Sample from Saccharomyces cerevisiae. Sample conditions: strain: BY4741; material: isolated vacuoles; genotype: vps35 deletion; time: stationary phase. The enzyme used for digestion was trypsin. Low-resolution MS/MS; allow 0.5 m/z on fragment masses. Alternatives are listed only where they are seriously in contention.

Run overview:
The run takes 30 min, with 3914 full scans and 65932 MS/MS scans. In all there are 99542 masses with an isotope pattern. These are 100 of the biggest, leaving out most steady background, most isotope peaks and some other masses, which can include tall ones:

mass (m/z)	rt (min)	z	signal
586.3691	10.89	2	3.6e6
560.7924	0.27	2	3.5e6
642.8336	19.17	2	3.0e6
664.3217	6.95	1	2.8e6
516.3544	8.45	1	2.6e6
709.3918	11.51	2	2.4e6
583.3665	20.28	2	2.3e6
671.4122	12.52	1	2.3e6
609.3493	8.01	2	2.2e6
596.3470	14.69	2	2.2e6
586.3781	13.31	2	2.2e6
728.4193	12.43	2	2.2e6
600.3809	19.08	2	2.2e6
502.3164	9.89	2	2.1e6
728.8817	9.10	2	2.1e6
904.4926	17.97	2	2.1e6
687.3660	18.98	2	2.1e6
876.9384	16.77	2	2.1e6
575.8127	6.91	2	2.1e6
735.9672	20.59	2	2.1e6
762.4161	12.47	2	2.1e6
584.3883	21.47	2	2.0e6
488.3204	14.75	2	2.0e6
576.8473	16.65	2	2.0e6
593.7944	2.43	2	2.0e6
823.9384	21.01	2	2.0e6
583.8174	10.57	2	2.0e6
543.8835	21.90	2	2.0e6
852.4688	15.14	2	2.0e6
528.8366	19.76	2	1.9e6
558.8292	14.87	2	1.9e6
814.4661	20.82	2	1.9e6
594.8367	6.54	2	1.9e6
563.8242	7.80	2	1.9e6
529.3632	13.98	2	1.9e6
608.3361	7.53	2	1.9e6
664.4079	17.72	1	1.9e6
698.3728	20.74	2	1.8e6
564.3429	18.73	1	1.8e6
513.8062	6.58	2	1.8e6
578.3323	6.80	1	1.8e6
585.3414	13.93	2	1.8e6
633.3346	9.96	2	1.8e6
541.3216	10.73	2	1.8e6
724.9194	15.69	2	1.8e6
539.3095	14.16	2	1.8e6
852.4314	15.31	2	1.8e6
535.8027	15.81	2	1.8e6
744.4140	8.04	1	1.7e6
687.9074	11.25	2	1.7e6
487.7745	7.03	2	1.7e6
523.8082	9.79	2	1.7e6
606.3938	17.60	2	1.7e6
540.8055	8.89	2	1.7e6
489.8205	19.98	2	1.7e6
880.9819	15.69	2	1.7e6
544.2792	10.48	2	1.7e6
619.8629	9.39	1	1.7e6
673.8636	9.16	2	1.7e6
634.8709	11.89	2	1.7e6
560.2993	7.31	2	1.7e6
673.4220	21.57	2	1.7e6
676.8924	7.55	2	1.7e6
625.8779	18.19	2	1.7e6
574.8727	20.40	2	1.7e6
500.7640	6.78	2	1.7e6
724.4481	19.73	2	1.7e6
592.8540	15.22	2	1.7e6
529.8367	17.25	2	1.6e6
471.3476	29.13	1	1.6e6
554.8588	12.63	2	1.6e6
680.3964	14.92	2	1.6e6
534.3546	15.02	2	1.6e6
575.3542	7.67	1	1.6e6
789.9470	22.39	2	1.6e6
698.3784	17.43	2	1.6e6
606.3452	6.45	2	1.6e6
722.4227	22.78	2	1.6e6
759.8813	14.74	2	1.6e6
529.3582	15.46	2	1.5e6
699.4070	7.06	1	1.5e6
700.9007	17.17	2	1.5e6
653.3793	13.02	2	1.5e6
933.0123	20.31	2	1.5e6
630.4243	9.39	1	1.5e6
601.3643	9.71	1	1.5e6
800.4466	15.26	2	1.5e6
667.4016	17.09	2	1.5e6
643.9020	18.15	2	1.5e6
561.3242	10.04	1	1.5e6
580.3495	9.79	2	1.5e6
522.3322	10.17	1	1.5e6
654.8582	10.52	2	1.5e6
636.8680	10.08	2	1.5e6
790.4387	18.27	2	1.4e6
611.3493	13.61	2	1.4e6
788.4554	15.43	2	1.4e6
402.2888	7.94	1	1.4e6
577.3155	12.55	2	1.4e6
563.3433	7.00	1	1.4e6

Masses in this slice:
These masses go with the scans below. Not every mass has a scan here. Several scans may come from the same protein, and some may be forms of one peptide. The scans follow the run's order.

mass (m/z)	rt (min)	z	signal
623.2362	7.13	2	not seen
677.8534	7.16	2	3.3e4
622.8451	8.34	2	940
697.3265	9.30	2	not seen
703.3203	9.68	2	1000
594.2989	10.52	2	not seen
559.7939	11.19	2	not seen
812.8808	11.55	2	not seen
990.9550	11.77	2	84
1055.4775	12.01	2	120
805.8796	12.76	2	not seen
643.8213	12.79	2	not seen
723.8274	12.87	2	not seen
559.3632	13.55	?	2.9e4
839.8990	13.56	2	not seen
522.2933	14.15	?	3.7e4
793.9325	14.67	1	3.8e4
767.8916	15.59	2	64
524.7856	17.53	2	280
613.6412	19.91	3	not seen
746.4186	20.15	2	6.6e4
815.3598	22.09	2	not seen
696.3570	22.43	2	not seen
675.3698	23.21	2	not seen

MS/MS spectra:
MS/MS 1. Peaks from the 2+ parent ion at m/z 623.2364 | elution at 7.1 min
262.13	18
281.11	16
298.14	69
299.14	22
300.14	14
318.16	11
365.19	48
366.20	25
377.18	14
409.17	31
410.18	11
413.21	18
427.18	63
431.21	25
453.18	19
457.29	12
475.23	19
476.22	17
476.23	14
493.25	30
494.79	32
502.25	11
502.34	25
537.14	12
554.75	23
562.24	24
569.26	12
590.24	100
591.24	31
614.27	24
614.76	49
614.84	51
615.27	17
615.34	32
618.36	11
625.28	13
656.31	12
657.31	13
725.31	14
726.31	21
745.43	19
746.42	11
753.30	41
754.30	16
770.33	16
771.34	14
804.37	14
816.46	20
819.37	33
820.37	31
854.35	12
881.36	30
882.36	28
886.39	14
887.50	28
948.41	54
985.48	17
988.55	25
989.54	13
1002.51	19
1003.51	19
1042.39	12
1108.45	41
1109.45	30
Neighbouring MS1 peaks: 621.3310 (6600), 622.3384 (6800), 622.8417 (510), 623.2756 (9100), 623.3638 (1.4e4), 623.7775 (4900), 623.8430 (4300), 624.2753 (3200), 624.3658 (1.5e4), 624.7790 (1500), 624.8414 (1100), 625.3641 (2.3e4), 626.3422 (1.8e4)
Peak labels:
- 493.25: y4
- 656.31: y5
- 819.37: y6
- 948.41: y7
- 1108.45: y8
- 554.75: y8(2+)
- 298.14: b2
- 427.18: b3
- 590.24: b4
- 753.30: b5
- 1042.39: b7
- 409.17: b3-H2O
- 562.24: a4
- 725.31: a5
- 854.35: a6
- 614.27: precursor-H2O(2+)
- 410.18: b3-H2O M+1
- 591.24: b4 M+1
- 754.30: b5 M+1
- 1109.45: y8 M+1
Interpretation: HC[Carbamidomethyl]EYYQ[Deamidated]C[Carbamidomethyl]GK - 85%
Protein: 1,3-beta-glucan synthase component FKS1 (FKS1, P38631) (or a close relative)

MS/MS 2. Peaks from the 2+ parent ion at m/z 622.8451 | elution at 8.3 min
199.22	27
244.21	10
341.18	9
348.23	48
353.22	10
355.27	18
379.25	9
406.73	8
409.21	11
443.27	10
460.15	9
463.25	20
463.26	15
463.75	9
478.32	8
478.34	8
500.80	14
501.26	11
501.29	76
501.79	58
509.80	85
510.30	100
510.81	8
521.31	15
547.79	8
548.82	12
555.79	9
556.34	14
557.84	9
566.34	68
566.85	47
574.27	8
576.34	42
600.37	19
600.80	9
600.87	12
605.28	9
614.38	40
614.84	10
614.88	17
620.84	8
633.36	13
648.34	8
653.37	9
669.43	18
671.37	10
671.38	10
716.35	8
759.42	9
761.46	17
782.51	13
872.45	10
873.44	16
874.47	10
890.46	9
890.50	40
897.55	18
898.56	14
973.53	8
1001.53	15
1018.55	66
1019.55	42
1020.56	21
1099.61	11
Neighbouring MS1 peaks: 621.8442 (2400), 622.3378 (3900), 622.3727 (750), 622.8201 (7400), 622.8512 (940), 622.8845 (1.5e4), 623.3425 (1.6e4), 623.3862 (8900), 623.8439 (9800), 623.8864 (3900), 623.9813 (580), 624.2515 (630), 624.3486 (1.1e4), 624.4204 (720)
Peak labels:
- 348.23: y3
- 463.25: y4
- 576.34: y5
- 761.46: y6
- 890.50: y7
- 1018.55: y8
- 509.80: y8(2+)
- 566.34: y9(2+)
- 355.27: b3
- 669.43: b5
- 782.51: b6
- 897.55: b7
- 244.21: y2-NH3
- 872.45: y7-H2O
- 873.44: y7-NH3
- 1001.53: y8-NH3
- 199.22: a2
- 874.47: y7-NH3 M+1
- 1019.55: y8 M+1
Interpretation: LIQEK[Carbamidomethyl]IDSNK - 75%
Protein: Ras-related protein SEC4 (SEC4, P07560), if the peptide is right

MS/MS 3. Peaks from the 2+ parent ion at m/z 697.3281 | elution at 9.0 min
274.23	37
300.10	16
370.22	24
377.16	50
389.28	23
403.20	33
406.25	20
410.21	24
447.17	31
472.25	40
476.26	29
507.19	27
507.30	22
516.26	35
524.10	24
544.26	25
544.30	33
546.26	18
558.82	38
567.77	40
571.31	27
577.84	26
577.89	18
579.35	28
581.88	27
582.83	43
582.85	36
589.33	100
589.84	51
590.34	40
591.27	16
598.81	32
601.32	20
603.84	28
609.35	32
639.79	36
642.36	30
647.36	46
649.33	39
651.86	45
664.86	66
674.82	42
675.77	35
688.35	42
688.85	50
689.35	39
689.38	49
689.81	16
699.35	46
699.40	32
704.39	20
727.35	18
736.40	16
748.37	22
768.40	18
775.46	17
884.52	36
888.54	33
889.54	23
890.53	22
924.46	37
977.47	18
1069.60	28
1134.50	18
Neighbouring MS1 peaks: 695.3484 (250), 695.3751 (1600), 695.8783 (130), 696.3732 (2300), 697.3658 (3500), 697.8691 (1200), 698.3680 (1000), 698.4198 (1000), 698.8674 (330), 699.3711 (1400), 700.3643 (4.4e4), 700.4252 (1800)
Peak labels:
- 389.28: y3
- 647.36: y5
- 775.46: y6
- 888.54: y7
- 589.33: y9(2+)
- 377.16: b3
- 1134.50: b9
- 601.32: b5-H2O
- 688.35: precursor-H2O(2+)
- 889.54: y7 M+1
Interpretation: SEC[Carbamidomethyl]ELKEEEIK - 99%
Protein: Kinetochore protein NDC80 (NDC80, P40460)

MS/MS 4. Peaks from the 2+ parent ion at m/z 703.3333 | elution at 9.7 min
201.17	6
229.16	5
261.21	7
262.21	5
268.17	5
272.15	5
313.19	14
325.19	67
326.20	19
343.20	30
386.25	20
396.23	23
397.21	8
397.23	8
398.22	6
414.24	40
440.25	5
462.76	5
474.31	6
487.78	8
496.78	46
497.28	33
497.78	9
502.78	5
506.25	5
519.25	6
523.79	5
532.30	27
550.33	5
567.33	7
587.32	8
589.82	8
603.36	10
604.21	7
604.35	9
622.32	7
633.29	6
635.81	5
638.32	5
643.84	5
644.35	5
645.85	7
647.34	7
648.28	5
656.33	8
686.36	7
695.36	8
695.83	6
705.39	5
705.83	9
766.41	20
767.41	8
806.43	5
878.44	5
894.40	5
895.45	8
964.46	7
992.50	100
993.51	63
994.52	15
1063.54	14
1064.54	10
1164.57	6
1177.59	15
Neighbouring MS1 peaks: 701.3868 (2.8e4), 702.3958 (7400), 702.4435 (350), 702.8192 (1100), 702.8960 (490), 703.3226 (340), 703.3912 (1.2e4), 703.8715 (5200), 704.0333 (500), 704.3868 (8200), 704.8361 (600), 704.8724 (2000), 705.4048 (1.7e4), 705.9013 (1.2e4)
Peak labels:
- 261.21: y2
- 474.31: y4
- 603.36: y5
- 766.41: y6
- 895.45: y7
- 992.50: y8
- 496.78: y8(2+)
- 1063.54: y9
- 532.30: y9(2+)
- 1177.59: y10
- 229.16: b2
- 343.20: b3
- 414.24: b4
- 878.44: y7-NH3
- 325.19: b3-H2O
- 396.23: b4-H2O
- 622.32: b6-H2O
- 201.17: a2
- 386.25: a4
- 767.41: y6 M+1
- 993.51: y8 M+1
- 1064.54: y9 M+1
Interpretation: EVNAPEYENVNK - 99%
Protein: 60S ribosome subunit biogenesis protein NOP8 (NOP8, Q08287)

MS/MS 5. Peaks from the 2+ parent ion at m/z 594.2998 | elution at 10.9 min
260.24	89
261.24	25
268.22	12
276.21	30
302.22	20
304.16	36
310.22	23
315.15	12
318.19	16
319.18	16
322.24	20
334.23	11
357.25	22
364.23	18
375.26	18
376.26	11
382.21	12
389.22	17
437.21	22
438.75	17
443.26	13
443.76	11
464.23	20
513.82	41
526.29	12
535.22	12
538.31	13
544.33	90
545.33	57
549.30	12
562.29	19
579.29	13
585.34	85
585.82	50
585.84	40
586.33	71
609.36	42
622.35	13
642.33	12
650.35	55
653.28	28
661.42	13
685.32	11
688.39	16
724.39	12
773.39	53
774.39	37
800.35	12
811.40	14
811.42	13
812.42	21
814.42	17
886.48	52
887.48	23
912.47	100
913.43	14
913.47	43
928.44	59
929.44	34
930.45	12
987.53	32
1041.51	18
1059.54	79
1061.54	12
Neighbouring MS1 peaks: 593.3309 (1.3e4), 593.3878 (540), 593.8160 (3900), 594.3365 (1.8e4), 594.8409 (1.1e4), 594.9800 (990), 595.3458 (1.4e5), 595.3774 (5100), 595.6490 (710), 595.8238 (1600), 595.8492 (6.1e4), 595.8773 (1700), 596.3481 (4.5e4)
Peak labels:
- 260.24: y2
- 375.26: y3
- 538.31: y4
- 609.36: y5
- 724.39: y6
- 811.40: y7
- 912.47: y8
- 1059.54: y9
- 276.21: b2
- 464.23: b4
- 579.29: b5
- 650.35: b6
- 928.44: b8
- 1041.51: b9
- 357.25: y3-H2O
- 562.29: b5-NH3
- 622.35: a6
- 585.34: precursor-H2O(2+)
- 913.43: y8 M+1
- 929.44: b8 M+1
Interpretation: KFTSDAYDLK - 99%
Protein: V0 assembly protein 1 (VOA1, P53262)

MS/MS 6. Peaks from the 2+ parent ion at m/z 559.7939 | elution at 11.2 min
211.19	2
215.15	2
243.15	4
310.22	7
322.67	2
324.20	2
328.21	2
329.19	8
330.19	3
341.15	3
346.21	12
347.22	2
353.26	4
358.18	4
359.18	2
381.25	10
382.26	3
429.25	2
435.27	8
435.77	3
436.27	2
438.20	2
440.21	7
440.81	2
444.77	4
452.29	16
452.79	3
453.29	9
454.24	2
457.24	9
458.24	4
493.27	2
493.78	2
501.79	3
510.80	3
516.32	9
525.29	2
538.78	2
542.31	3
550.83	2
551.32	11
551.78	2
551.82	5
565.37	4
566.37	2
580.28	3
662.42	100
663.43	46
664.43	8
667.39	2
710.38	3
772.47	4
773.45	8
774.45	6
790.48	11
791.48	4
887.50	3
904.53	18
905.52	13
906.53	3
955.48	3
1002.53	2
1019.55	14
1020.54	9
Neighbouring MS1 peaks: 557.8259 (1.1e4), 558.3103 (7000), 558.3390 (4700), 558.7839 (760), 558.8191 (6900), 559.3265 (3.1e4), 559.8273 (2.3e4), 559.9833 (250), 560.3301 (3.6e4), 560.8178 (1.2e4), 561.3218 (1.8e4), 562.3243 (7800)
Peak labels:
- 310.22: y2
- 381.25: y3
- 452.29: y4
- 565.37: y5
- 662.42: y6
- 790.48: y7
- 904.53: y8
- 452.79: y8(2+)
- 1019.55: y9
- 215.15: b2
- 329.19: b3
- 457.24: b4
- 667.39: b6
- 435.27: y4-NH3
- 772.47: y7-H2O
- 773.45: y7-NH3
- 887.50: y8-NH3
- 1002.53: y9-NH3
- 440.21: b4-NH3
- 955.48: b9-NH3
- 429.25: a4
- 710.38: a7
- 382.26: y3 M+1
- 663.43: y6 M+1
- 905.52: y8 M+1
- 1020.54: y9 M+1
Interpretation: VDNQPLAAYK - 99%
Protein: 1,3-beta-glucan synthase component FKS1 (FKS1, P38631) (or a close relative)

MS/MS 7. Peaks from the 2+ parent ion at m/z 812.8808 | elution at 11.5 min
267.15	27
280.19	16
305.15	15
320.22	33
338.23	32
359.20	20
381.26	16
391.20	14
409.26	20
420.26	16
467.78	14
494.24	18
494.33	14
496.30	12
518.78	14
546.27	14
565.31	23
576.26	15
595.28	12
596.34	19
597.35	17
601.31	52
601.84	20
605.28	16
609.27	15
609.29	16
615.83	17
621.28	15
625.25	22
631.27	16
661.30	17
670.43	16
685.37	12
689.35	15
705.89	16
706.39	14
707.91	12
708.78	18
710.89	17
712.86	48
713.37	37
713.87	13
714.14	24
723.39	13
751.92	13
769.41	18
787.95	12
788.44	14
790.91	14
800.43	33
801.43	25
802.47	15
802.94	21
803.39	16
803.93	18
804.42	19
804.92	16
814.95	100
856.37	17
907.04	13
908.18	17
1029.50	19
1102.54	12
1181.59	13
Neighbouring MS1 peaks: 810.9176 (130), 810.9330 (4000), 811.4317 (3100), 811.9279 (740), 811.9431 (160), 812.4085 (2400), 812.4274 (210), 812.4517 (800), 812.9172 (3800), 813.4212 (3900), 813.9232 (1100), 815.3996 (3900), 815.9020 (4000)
Peak labels:
- 596.34: y5
- 712.86: y13(2+)
- 769.41: y14(2+)
- 338.23: b3
- 409.26: b4
- 800.43: b7
- 1029.50: b10
- 601.31: b12(2+)
- 320.22: b3-H2O
- 391.20: b4-H2O
- 381.26: a4
- 496.30: a5
Interpretation: SLHADYIGGDTANYK - 99%
Protein: 1,3-beta-glucan synthase component FKS1 (FKS1, P38631) (or a close relative)

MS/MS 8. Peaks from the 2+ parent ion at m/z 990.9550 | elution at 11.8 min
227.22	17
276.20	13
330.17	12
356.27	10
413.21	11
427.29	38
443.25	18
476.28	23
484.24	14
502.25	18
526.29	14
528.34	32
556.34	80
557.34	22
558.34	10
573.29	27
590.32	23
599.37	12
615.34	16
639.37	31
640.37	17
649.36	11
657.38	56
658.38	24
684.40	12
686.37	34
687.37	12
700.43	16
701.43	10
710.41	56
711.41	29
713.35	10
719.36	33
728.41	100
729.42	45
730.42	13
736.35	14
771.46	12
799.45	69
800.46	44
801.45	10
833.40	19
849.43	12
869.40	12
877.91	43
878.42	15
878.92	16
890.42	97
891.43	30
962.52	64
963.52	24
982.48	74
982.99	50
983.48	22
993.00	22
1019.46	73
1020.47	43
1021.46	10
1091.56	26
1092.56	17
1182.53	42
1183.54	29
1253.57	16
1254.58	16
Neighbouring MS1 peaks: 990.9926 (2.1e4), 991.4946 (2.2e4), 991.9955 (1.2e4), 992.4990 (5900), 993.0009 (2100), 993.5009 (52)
Peak labels:
- 276.20: y2
- 476.28: y4
- 590.32: y5
- 719.36: y6
- 833.40: y7
- 890.42: y8
- 1019.46: y9
- 1182.53: y10
- 1253.57: y11
- 713.35: y13(2+)
- 877.91: y16(2+)
- 227.22: b2
- 427.29: b4
- 556.34: b5
- 657.38: b6
- 728.41: b7
- 799.45: b8
- 962.52: b9
- 1091.56: b10
- 330.17: y3-NH3
- 573.29: y5-NH3
- 639.37: b6-H2O
- 710.41: b7-H2O
- 528.34: a5
- 700.43: a7
- 771.46: a8
- 557.34: b5 M+1
- 658.38: b6 M+1
- 711.41: b7-H2O M+1
- 729.42: b7 M+1
- 800.46: b8 M+1
- 891.43: y8 M+1
- 963.52: b9 M+1
- 1020.47: y9 M+1
- 1092.56: b10 M+1
- 1183.54: y10 M+1
- 1254.58: y11 M+1
Interpretation: ILAEETAAYEGNENEAEK - 99%
Protein: 1,3-beta-glucan synthase component FKS1 (FKS1, P38631)

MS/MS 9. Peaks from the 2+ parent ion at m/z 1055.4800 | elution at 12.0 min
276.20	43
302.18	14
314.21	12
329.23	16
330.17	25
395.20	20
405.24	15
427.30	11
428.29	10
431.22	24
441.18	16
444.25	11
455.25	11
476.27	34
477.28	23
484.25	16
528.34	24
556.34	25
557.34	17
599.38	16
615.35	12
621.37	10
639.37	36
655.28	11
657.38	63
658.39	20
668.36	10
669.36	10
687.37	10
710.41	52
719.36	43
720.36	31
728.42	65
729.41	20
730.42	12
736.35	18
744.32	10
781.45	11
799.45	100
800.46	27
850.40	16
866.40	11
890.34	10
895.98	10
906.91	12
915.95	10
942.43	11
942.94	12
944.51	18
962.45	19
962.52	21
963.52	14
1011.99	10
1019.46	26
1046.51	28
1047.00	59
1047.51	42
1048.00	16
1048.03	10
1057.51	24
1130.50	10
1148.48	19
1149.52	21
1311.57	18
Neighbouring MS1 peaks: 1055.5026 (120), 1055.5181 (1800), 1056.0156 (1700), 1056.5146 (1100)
Relative to scan 8, this peptide measures about 129.05 Da heavier. The peaks in common include that scan's b4, b5, b6, b7 and b8. Moved by the same mass: that scan's y2 to 405.24 (y3 here), y5 to 719.36 (y6 here), y7 to 962.45 (y8 here), y8 to 1019.46 (y9 here), y9 to 1148.48 (y10 here).
Peak labels:
- 276.20: y2
- 405.24: y3
- 476.27: y4
- 719.36: y6
- 962.45: y8
- 1019.46: y9
- 1148.48: y10
- 1311.57: y11
- 906.91: y16(2+)
- 942.43: y17(2+)
- 427.30: b4
- 556.34: b5
- 657.38: b6
- 728.42: b7
- 799.45: b8
- 639.37: b6-H2O
- 710.41: b7-H2O
- 781.45: b8-H2O
- 944.51: b9-H2O
- 528.34: a5
- 1130.50: y10-H2O or b11-H2O
- 1046.51: precursor-H2O(2+)
- 658.39: b6 M+1
- 729.41: b7 M+1
- 800.46: b8 M+1
Interpretation: ILAEETAAYEGNENEAEKE - 99%
Protein: 1,3-beta-glucan synthase component FKS1 (FKS1, P38631)

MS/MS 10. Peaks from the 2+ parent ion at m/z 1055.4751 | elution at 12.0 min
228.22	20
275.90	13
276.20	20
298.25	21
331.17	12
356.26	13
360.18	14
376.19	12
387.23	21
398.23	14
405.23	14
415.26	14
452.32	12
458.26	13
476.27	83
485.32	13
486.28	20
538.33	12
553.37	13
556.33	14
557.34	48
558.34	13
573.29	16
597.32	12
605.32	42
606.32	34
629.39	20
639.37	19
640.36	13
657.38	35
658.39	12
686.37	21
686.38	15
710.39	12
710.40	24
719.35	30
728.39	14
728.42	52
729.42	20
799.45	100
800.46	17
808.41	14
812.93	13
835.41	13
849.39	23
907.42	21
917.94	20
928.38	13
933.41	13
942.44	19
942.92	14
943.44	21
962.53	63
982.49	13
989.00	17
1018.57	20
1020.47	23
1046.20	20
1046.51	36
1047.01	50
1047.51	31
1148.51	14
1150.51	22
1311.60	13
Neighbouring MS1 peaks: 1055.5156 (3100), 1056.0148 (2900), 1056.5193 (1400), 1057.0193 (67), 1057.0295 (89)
Same precursor as scan 9 and at about the same time. Shared peaks include scan 9's b8, y2, y3, y4, y6, y10, y11 and y17(2+).
Peak labels:
- 276.20: y2
- 405.23: y3
- 476.27: y4
- 605.32: y5
- 719.35: y6
- 1148.51: y10
- 1311.60: y11
- 942.44: y17(2+)
- 298.25: b3
- 556.33: b5
- 657.38: b6
- 728.42: b7
- 799.45: b8
- 387.23: y3-H2O
- 458.26: y4-H2O
- 538.33: b5-H2O
- 639.37: b6-H2O
- 710.40: b7-H2O
- 629.39: a6
- 962.53: b9 or y8
- 1046.51: precursor-H2O(2+)
- 658.39: b6 M+1
- 729.42: b7 M+1
- 800.46: b8 M+1
Interpretation: ILAEETAAYEGNENEAEKE - 99%
Protein: 1,3-beta-glucan synthase component FKS1 (FKS1, P38631)

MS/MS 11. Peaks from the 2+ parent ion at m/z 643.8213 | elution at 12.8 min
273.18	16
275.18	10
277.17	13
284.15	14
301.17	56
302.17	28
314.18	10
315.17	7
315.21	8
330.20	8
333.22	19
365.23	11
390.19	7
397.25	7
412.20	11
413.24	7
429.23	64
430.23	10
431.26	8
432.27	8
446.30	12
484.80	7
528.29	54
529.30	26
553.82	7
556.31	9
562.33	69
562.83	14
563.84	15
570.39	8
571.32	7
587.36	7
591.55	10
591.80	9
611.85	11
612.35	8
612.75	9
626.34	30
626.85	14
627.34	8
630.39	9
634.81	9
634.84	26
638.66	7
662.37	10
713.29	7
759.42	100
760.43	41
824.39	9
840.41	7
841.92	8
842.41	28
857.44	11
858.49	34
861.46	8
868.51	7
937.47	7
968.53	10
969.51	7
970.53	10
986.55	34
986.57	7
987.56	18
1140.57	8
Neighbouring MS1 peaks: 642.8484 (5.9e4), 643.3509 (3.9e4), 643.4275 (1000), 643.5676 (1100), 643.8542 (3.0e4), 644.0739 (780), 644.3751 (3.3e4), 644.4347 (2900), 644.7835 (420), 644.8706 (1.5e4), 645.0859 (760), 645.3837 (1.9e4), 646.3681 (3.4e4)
Peak labels:
- 333.22: y3
- 446.30: y4
- 662.37: y6
- 759.42: y7
- 858.49: y8
- 986.55: y9
- 562.33: y10(2+)
- 301.17: b2
- 429.23: b3
- 528.29: b4
- 1140.57: b10
- 840.41: y8-H2O
- 968.53: y9-H2O
- 484.80: y9-H2O(2+)
- 412.20: b3-NH3
- 824.39: b7-NH3
- 937.47: b8-NH3
- 273.18: a2
- 634.84: precursor-H2O(2+)
- 430.23: b3 M+1
- 529.30: b4 M+1
- 760.43: y7 M+1
Interpretation: YHQVPSEIEGK - 99%
Protein: 1,3-beta-glucan synthase component FKS1 (FKS1, P38631) (or a close relative)

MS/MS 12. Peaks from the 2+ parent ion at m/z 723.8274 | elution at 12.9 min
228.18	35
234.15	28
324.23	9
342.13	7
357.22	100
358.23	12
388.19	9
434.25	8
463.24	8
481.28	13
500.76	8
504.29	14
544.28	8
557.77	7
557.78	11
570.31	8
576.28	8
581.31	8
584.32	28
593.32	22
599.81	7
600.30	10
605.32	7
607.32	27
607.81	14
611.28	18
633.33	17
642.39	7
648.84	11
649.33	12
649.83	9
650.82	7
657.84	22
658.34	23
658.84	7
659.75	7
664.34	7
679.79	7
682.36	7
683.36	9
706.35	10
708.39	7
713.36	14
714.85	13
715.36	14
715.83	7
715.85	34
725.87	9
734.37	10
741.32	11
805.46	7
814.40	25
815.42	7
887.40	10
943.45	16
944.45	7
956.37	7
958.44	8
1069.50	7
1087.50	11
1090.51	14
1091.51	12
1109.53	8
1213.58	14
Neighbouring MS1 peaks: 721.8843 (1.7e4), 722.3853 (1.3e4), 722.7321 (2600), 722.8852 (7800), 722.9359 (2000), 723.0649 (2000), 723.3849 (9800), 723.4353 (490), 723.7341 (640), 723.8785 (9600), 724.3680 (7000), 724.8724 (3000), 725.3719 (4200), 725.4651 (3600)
Peak labels:
- 234.15: y2
- 584.32: y5
- 713.36: y6
- 814.40: y7
- 943.45: y8
- 1090.51: y9
- 228.18: b2
- 357.22: b3
- 504.29: b4
- 633.33: b5
- 734.37: b6
- 500.76: b8(2+)
- 557.78: b9(2+)
- 1213.58: b10
- 607.32: b10(2+)
- 605.32: a5
- 706.35: a6
- 657.84: b11(2+) or y11-H2O(2+)
- 714.85: precursor-H2O(2+)
- 358.23: b3 M+1
- 815.42: y7 M+1
- 944.45: y8 M+1
Interpretation: NLEFETEHNVTN - 99%
Protein: Kinetochore protein NDC80 (NDC80, P40460)

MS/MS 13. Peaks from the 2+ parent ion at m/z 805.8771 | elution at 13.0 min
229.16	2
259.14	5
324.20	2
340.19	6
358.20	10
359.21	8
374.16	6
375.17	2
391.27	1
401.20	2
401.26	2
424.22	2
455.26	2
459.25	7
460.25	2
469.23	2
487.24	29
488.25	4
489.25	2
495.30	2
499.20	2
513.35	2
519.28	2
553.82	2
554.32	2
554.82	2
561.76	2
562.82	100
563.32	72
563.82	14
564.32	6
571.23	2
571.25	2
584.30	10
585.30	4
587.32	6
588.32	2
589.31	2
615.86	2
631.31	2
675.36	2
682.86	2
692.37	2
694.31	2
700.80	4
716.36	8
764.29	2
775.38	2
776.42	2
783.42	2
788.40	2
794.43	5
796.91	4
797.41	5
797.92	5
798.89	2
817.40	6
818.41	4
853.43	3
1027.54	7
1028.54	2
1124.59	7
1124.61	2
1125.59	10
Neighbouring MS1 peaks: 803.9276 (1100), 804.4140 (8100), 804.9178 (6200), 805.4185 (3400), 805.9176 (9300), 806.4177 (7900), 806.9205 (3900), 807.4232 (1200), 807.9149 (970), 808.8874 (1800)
Peak labels:
- 401.26: y3
- 587.32: y5
- 716.36: y6
- 817.40: y7
- 1027.54: y9
- 1124.59: y10
- 562.82: y10(2+)
- 358.20: b3
- 487.24: b4
- 584.30: b5
- 794.43: b7
- 340.19: b3-H2O
- 469.23: b4-H2O
- 459.25: a4
- 796.91: precursor-H2O(2+)
- 488.25: b4 M+1
- 585.30: b5 M+1
- 588.32: y5 M+1
- 818.41: y7 M+1
- 1028.54: y9 M+1
Interpretation: LDEEPPLTEGEEPR - 99%
Protein: 1,3-beta-glucan synthase component FKS1 (FKS1, P38631)

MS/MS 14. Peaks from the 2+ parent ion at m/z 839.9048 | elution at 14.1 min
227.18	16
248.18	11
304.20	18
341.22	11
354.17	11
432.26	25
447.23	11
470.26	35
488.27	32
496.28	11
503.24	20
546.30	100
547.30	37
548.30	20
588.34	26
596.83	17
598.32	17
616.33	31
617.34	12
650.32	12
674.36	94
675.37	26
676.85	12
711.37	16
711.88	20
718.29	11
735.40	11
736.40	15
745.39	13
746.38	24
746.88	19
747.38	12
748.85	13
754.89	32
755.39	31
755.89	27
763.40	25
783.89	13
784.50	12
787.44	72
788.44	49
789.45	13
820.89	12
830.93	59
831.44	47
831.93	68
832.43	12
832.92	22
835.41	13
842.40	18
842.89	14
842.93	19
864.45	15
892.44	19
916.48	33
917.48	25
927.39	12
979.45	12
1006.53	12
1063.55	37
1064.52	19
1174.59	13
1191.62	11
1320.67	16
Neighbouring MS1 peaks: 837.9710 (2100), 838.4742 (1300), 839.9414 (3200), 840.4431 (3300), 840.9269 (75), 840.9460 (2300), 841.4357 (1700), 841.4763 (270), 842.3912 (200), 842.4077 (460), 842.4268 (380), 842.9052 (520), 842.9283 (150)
Peak labels:
- 304.20: y2
- 432.26: y3
- 546.30: y4
- 674.36: y5
- 787.44: y6
- 916.48: y7
- 1063.55: y8
- 1191.62: y9
- 1320.67: y10
- 711.37: y11(2+)
- 754.89: y12(2+)
- 488.27: b5
- 616.33: b6
- 763.40: b7
- 892.44: b8
- 1174.59: y9-NH3
- 341.22: b4-H2O
- 470.26: b5-H2O
- 598.32: b6-H2O
- 745.39: b7-H2O
- 746.38: b7-NH3
- 588.34: a6
- 735.40: a7
- 864.45: a8
- 830.93: precursor-H2O(2+)
- 547.30: y4 M+1
- 617.34: b6 M+1
- 675.37: y5 M+1
- 917.48: y7 M+1
- 1064.52: y8 M+1
Interpretation: GISTEQFELQNQER - 99%
Protein: Kinetochore protein NDC80 (NDC80, P40460)

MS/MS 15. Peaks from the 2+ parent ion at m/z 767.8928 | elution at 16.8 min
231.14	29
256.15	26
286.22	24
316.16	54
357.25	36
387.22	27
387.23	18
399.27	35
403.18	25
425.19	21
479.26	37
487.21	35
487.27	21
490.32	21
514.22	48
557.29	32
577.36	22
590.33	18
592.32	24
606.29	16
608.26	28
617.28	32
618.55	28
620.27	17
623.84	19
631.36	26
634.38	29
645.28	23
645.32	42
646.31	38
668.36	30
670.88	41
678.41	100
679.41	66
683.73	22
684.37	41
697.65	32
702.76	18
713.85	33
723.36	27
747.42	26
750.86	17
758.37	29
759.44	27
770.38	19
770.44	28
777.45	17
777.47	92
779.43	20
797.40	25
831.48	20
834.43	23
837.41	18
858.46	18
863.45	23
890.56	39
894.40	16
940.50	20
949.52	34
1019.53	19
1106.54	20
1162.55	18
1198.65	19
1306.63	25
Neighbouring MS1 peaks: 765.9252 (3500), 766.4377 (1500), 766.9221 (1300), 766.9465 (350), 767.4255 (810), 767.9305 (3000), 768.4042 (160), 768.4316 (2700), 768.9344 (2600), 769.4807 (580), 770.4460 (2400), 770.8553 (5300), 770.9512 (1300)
Peak labels:
- 490.32: y4
- 577.36: y5
- 678.41: y6
- 777.47: y7
- 890.56: y8
- 1019.53: y9
- 316.16: b3
- 387.22: b4
- 645.32: b6
- 758.37: b7
- 940.50: b9-H2O
- 617.28: a6
Interpretation: ISDAEELVTSTELK - 99%
Protein: Kinetochore protein NDC80 (NDC80, P40460)

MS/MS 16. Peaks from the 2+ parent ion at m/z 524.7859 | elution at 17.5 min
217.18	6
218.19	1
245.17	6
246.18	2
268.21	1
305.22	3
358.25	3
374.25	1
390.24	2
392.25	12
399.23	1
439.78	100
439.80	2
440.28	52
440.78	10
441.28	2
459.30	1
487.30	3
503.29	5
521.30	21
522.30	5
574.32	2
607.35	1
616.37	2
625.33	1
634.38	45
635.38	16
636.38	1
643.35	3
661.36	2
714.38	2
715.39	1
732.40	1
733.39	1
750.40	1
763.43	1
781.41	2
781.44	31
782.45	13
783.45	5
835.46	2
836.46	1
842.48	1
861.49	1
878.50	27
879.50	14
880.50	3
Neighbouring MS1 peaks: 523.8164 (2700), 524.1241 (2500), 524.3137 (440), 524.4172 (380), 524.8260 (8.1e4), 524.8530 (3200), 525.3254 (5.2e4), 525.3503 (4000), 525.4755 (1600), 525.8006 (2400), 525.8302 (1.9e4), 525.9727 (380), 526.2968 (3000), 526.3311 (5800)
Peak labels:
- 305.22: y3
- 392.25: y4
- 521.30: y5
- 634.38: y6
- 781.44: y7
- 878.50: y8
- 439.78: y8(2+)
- 503.29: y5-H2O
- 487.30: y9-H2O(2+)
- 522.30: y5 M+1
- 635.38: y6 M+1
- 782.45: y7 M+1
- 879.50: y8 M+1
Interpretation: GIPFIESSAK - 99%
Protein: Ras-related protein SEC4 (SEC4, P07560)

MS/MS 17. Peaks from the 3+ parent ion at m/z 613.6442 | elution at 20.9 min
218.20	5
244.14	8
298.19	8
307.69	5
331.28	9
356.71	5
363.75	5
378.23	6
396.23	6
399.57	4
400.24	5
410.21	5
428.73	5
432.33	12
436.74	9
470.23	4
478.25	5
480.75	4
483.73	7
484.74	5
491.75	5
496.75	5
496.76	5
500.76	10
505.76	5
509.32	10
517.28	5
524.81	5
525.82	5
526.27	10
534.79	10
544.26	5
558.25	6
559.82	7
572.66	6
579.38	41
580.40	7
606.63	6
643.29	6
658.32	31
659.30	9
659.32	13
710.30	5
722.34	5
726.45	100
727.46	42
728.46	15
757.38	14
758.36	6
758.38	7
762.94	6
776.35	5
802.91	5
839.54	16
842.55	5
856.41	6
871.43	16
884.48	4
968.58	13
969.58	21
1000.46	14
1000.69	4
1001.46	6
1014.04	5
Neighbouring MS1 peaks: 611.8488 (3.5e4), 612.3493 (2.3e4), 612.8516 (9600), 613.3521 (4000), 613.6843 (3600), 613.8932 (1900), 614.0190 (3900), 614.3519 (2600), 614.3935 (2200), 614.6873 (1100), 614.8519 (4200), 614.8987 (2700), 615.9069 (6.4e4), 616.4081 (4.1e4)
Peak labels:
- 218.20: y2
- 331.28: y3
- 432.33: y4
- 579.38: y5
- 726.45: y6
- 363.75: y6(2+)
- 839.54: y7
- 968.58: y8
- 884.48: y15(2+)
- 544.26: b5
- 658.32: b6
- 757.38: b7
- 871.43: b8
- 1000.46: b9
- 500.76: b9(2+)
- 526.27: b5-H2O
- 580.40: y5 M+1
- 659.30: b6 M+1
- 727.46: y6 M+1
- 758.36: b7 M+1
Interpretation: AKNDDNVNEIFFTLAK - 99%
Protein: Ras-related protein SEC4 (SEC4, P07560)

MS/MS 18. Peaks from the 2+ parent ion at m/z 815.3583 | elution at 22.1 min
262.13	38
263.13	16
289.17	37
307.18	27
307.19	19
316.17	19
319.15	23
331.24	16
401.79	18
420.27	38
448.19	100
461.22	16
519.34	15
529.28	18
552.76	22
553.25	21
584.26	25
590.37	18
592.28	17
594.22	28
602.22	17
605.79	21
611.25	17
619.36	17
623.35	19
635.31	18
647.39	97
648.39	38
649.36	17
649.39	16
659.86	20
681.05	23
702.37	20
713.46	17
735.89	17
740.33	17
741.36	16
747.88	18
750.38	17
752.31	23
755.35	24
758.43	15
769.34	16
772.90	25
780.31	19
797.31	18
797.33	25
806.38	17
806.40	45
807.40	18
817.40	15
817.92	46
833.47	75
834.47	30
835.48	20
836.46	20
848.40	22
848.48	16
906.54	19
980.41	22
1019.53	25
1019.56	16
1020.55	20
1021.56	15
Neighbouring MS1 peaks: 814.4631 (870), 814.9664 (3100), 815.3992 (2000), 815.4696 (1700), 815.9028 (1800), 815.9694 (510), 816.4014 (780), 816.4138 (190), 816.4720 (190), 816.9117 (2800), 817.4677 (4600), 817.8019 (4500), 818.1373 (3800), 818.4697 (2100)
Peak labels:
- 307.18: y2
- 420.27: y3
- 519.34: y4
- 590.37: y5
- 647.39: y6
- 833.47: y7
- 1019.53: y8
- 262.13: b2
- 319.15: b3
- 448.19: b4
- 611.25: b5
- 797.33: b6
- 289.17: y2-H2O
- 806.40: precursor-H2O(2+)
- 648.39: y6 M+1
- 834.47: y7 M+1
Interpretation: C[Carbamidomethyl]TGEYWWGAVLC[Carbamidomethyl]K - 99%
Protein: 1,3-beta-glucan synthase component FKS1 (FKS1, P38631)

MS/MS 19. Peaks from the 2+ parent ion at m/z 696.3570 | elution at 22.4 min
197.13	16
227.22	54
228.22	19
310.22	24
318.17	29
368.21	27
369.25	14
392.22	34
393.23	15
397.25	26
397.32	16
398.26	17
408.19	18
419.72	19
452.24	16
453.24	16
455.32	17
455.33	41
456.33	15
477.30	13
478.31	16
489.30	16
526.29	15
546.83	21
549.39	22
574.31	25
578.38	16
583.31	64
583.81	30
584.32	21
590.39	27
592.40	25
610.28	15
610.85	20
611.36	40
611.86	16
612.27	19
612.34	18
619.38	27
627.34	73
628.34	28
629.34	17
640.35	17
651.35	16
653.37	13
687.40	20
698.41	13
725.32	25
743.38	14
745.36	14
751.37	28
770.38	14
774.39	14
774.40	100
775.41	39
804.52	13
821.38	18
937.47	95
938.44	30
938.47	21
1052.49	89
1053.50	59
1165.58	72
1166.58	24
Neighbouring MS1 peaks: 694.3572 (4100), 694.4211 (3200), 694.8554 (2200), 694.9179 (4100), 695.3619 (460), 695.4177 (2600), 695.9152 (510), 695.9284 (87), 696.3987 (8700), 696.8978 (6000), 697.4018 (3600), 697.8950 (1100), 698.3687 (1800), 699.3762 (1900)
Peak labels:
- 310.22: y2
- 397.25: y3
- 526.29: y4
- 627.34: y5
- 774.40: y6
- 937.47: y7
- 1052.49: y8
- 1165.58: y9
- 583.31: y9(2+)
- 227.22: b2
- 455.33: b4
- 610.28: y5-NH3
- 590.39: a5
- 687.40: precursor-H2O(2+)
- 456.33: b4 M+1
- 628.34: y5 M+1
- 775.41: y6 M+1
- 938.44: y7 M+1
- 1053.50: y8 M+1
- 1166.58: y9 M+1
Interpretation: LLIDYFTESYK - 99%
Protein: Kinetochore protein NDC80 (NDC80, P40460)

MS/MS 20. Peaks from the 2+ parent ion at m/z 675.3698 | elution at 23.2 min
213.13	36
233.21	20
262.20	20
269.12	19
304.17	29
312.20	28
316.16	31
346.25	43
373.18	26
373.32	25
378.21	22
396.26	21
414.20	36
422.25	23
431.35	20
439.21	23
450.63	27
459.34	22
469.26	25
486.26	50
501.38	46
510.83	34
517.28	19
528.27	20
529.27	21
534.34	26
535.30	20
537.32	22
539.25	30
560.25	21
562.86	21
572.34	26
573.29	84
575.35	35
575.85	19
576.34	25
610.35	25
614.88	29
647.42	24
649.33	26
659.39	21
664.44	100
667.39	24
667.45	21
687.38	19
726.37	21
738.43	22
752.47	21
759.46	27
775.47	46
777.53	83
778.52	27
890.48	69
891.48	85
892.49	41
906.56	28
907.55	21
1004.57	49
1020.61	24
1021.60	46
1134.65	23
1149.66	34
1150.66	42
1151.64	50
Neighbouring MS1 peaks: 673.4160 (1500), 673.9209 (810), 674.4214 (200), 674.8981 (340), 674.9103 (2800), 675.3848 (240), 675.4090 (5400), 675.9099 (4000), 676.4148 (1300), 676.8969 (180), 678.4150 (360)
Peak labels:
- 373.18: y3
- 501.38: y4
- 664.44: y5
- 777.53: y6
- 906.56: y7
- 1020.61: y8
- 510.83: y8(2+)
- 1149.66: y9
- 575.35: y9(2+)
- 573.29: b5
- 647.42: y5-NH3
- 312.20: b3-H2O
- 778.52: y6 M+1
Interpretation: SIENEIYQILK - 99%
Protein: Kinetochore protein NDC80 (NDC80, P40460)

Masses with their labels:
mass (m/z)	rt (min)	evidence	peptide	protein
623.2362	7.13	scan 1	HC[Carbamidomethyl]EYYQ[Deamidated]C[Carbamidomethyl]GK	FKS1 (or a close relative)
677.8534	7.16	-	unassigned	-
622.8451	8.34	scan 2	LIQEK[Carbamidomethyl]IDSNK (uncertain)	SEC4, if the peptide is right
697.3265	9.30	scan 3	SEC[Carbamidomethyl]ELKEEEIK	NDC80
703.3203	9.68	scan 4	EVNAPEYENVNK	NOP8
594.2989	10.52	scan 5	KFTSDAYDLK	VOA1
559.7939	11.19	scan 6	VDNQPLAAYK	FKS1 (or a close relative)
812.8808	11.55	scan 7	SLHADYIGGDTANYK	FKS1 (or a close relative)
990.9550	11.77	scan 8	ILAEETAAYEGNENEAEK	FKS1
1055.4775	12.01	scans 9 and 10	ILAEETAAYEGNENEAEKE	FKS1
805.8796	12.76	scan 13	LDEEPPLTEGEEPR	FKS1
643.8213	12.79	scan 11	YHQVPSEIEGK	FKS1 (or a close relative)
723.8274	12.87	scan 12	NLEFETEHNVTN	NDC80
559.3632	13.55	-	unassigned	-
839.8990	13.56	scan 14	GISTEQFELQNQER	NDC80
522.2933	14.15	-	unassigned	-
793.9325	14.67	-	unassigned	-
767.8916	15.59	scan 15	ISDAEELVTSTELK	NDC80
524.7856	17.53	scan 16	GIPFIESSAK	SEC4
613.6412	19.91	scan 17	AKNDDNVNEIFFTLAK	SEC4
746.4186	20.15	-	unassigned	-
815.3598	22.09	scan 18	C[Carbamidomethyl]TGEYWWGAVLC[Carbamidomethyl]K	FKS1
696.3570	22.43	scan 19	LLIDYFTESYK	NDC80
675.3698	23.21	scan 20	SIENEIYQILK	NDC80

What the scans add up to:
- Scans 1, 6, 7, 8, 9, 10, 11, 13 and 18: 8 peptides of 1,3-beta-glucan synthase component FKS1 (FKS1, P38631). These scans cover residues 208-222, 483-492, 658-670, 777-787, 893-911, 1033-1046 and 1238-1246 of its 1876 residues. 4 of the peptides could also come from a close relative.
- Scans 3, 12, 14, 15, 19 and 20: 6 peptides of Kinetochore protein NDC80 (NDC80, P40460). These scans cover residues 182-192, 278-288, 383-393, 410-423, 614-627 and 680-691 of its 691 residues.
- Scans 16 and 17: 2 peptides of Ras-related protein SEC4 (SEC4, P07560). These scans cover residues 155-178 of its 215 residues. Scan 2 may belong here too.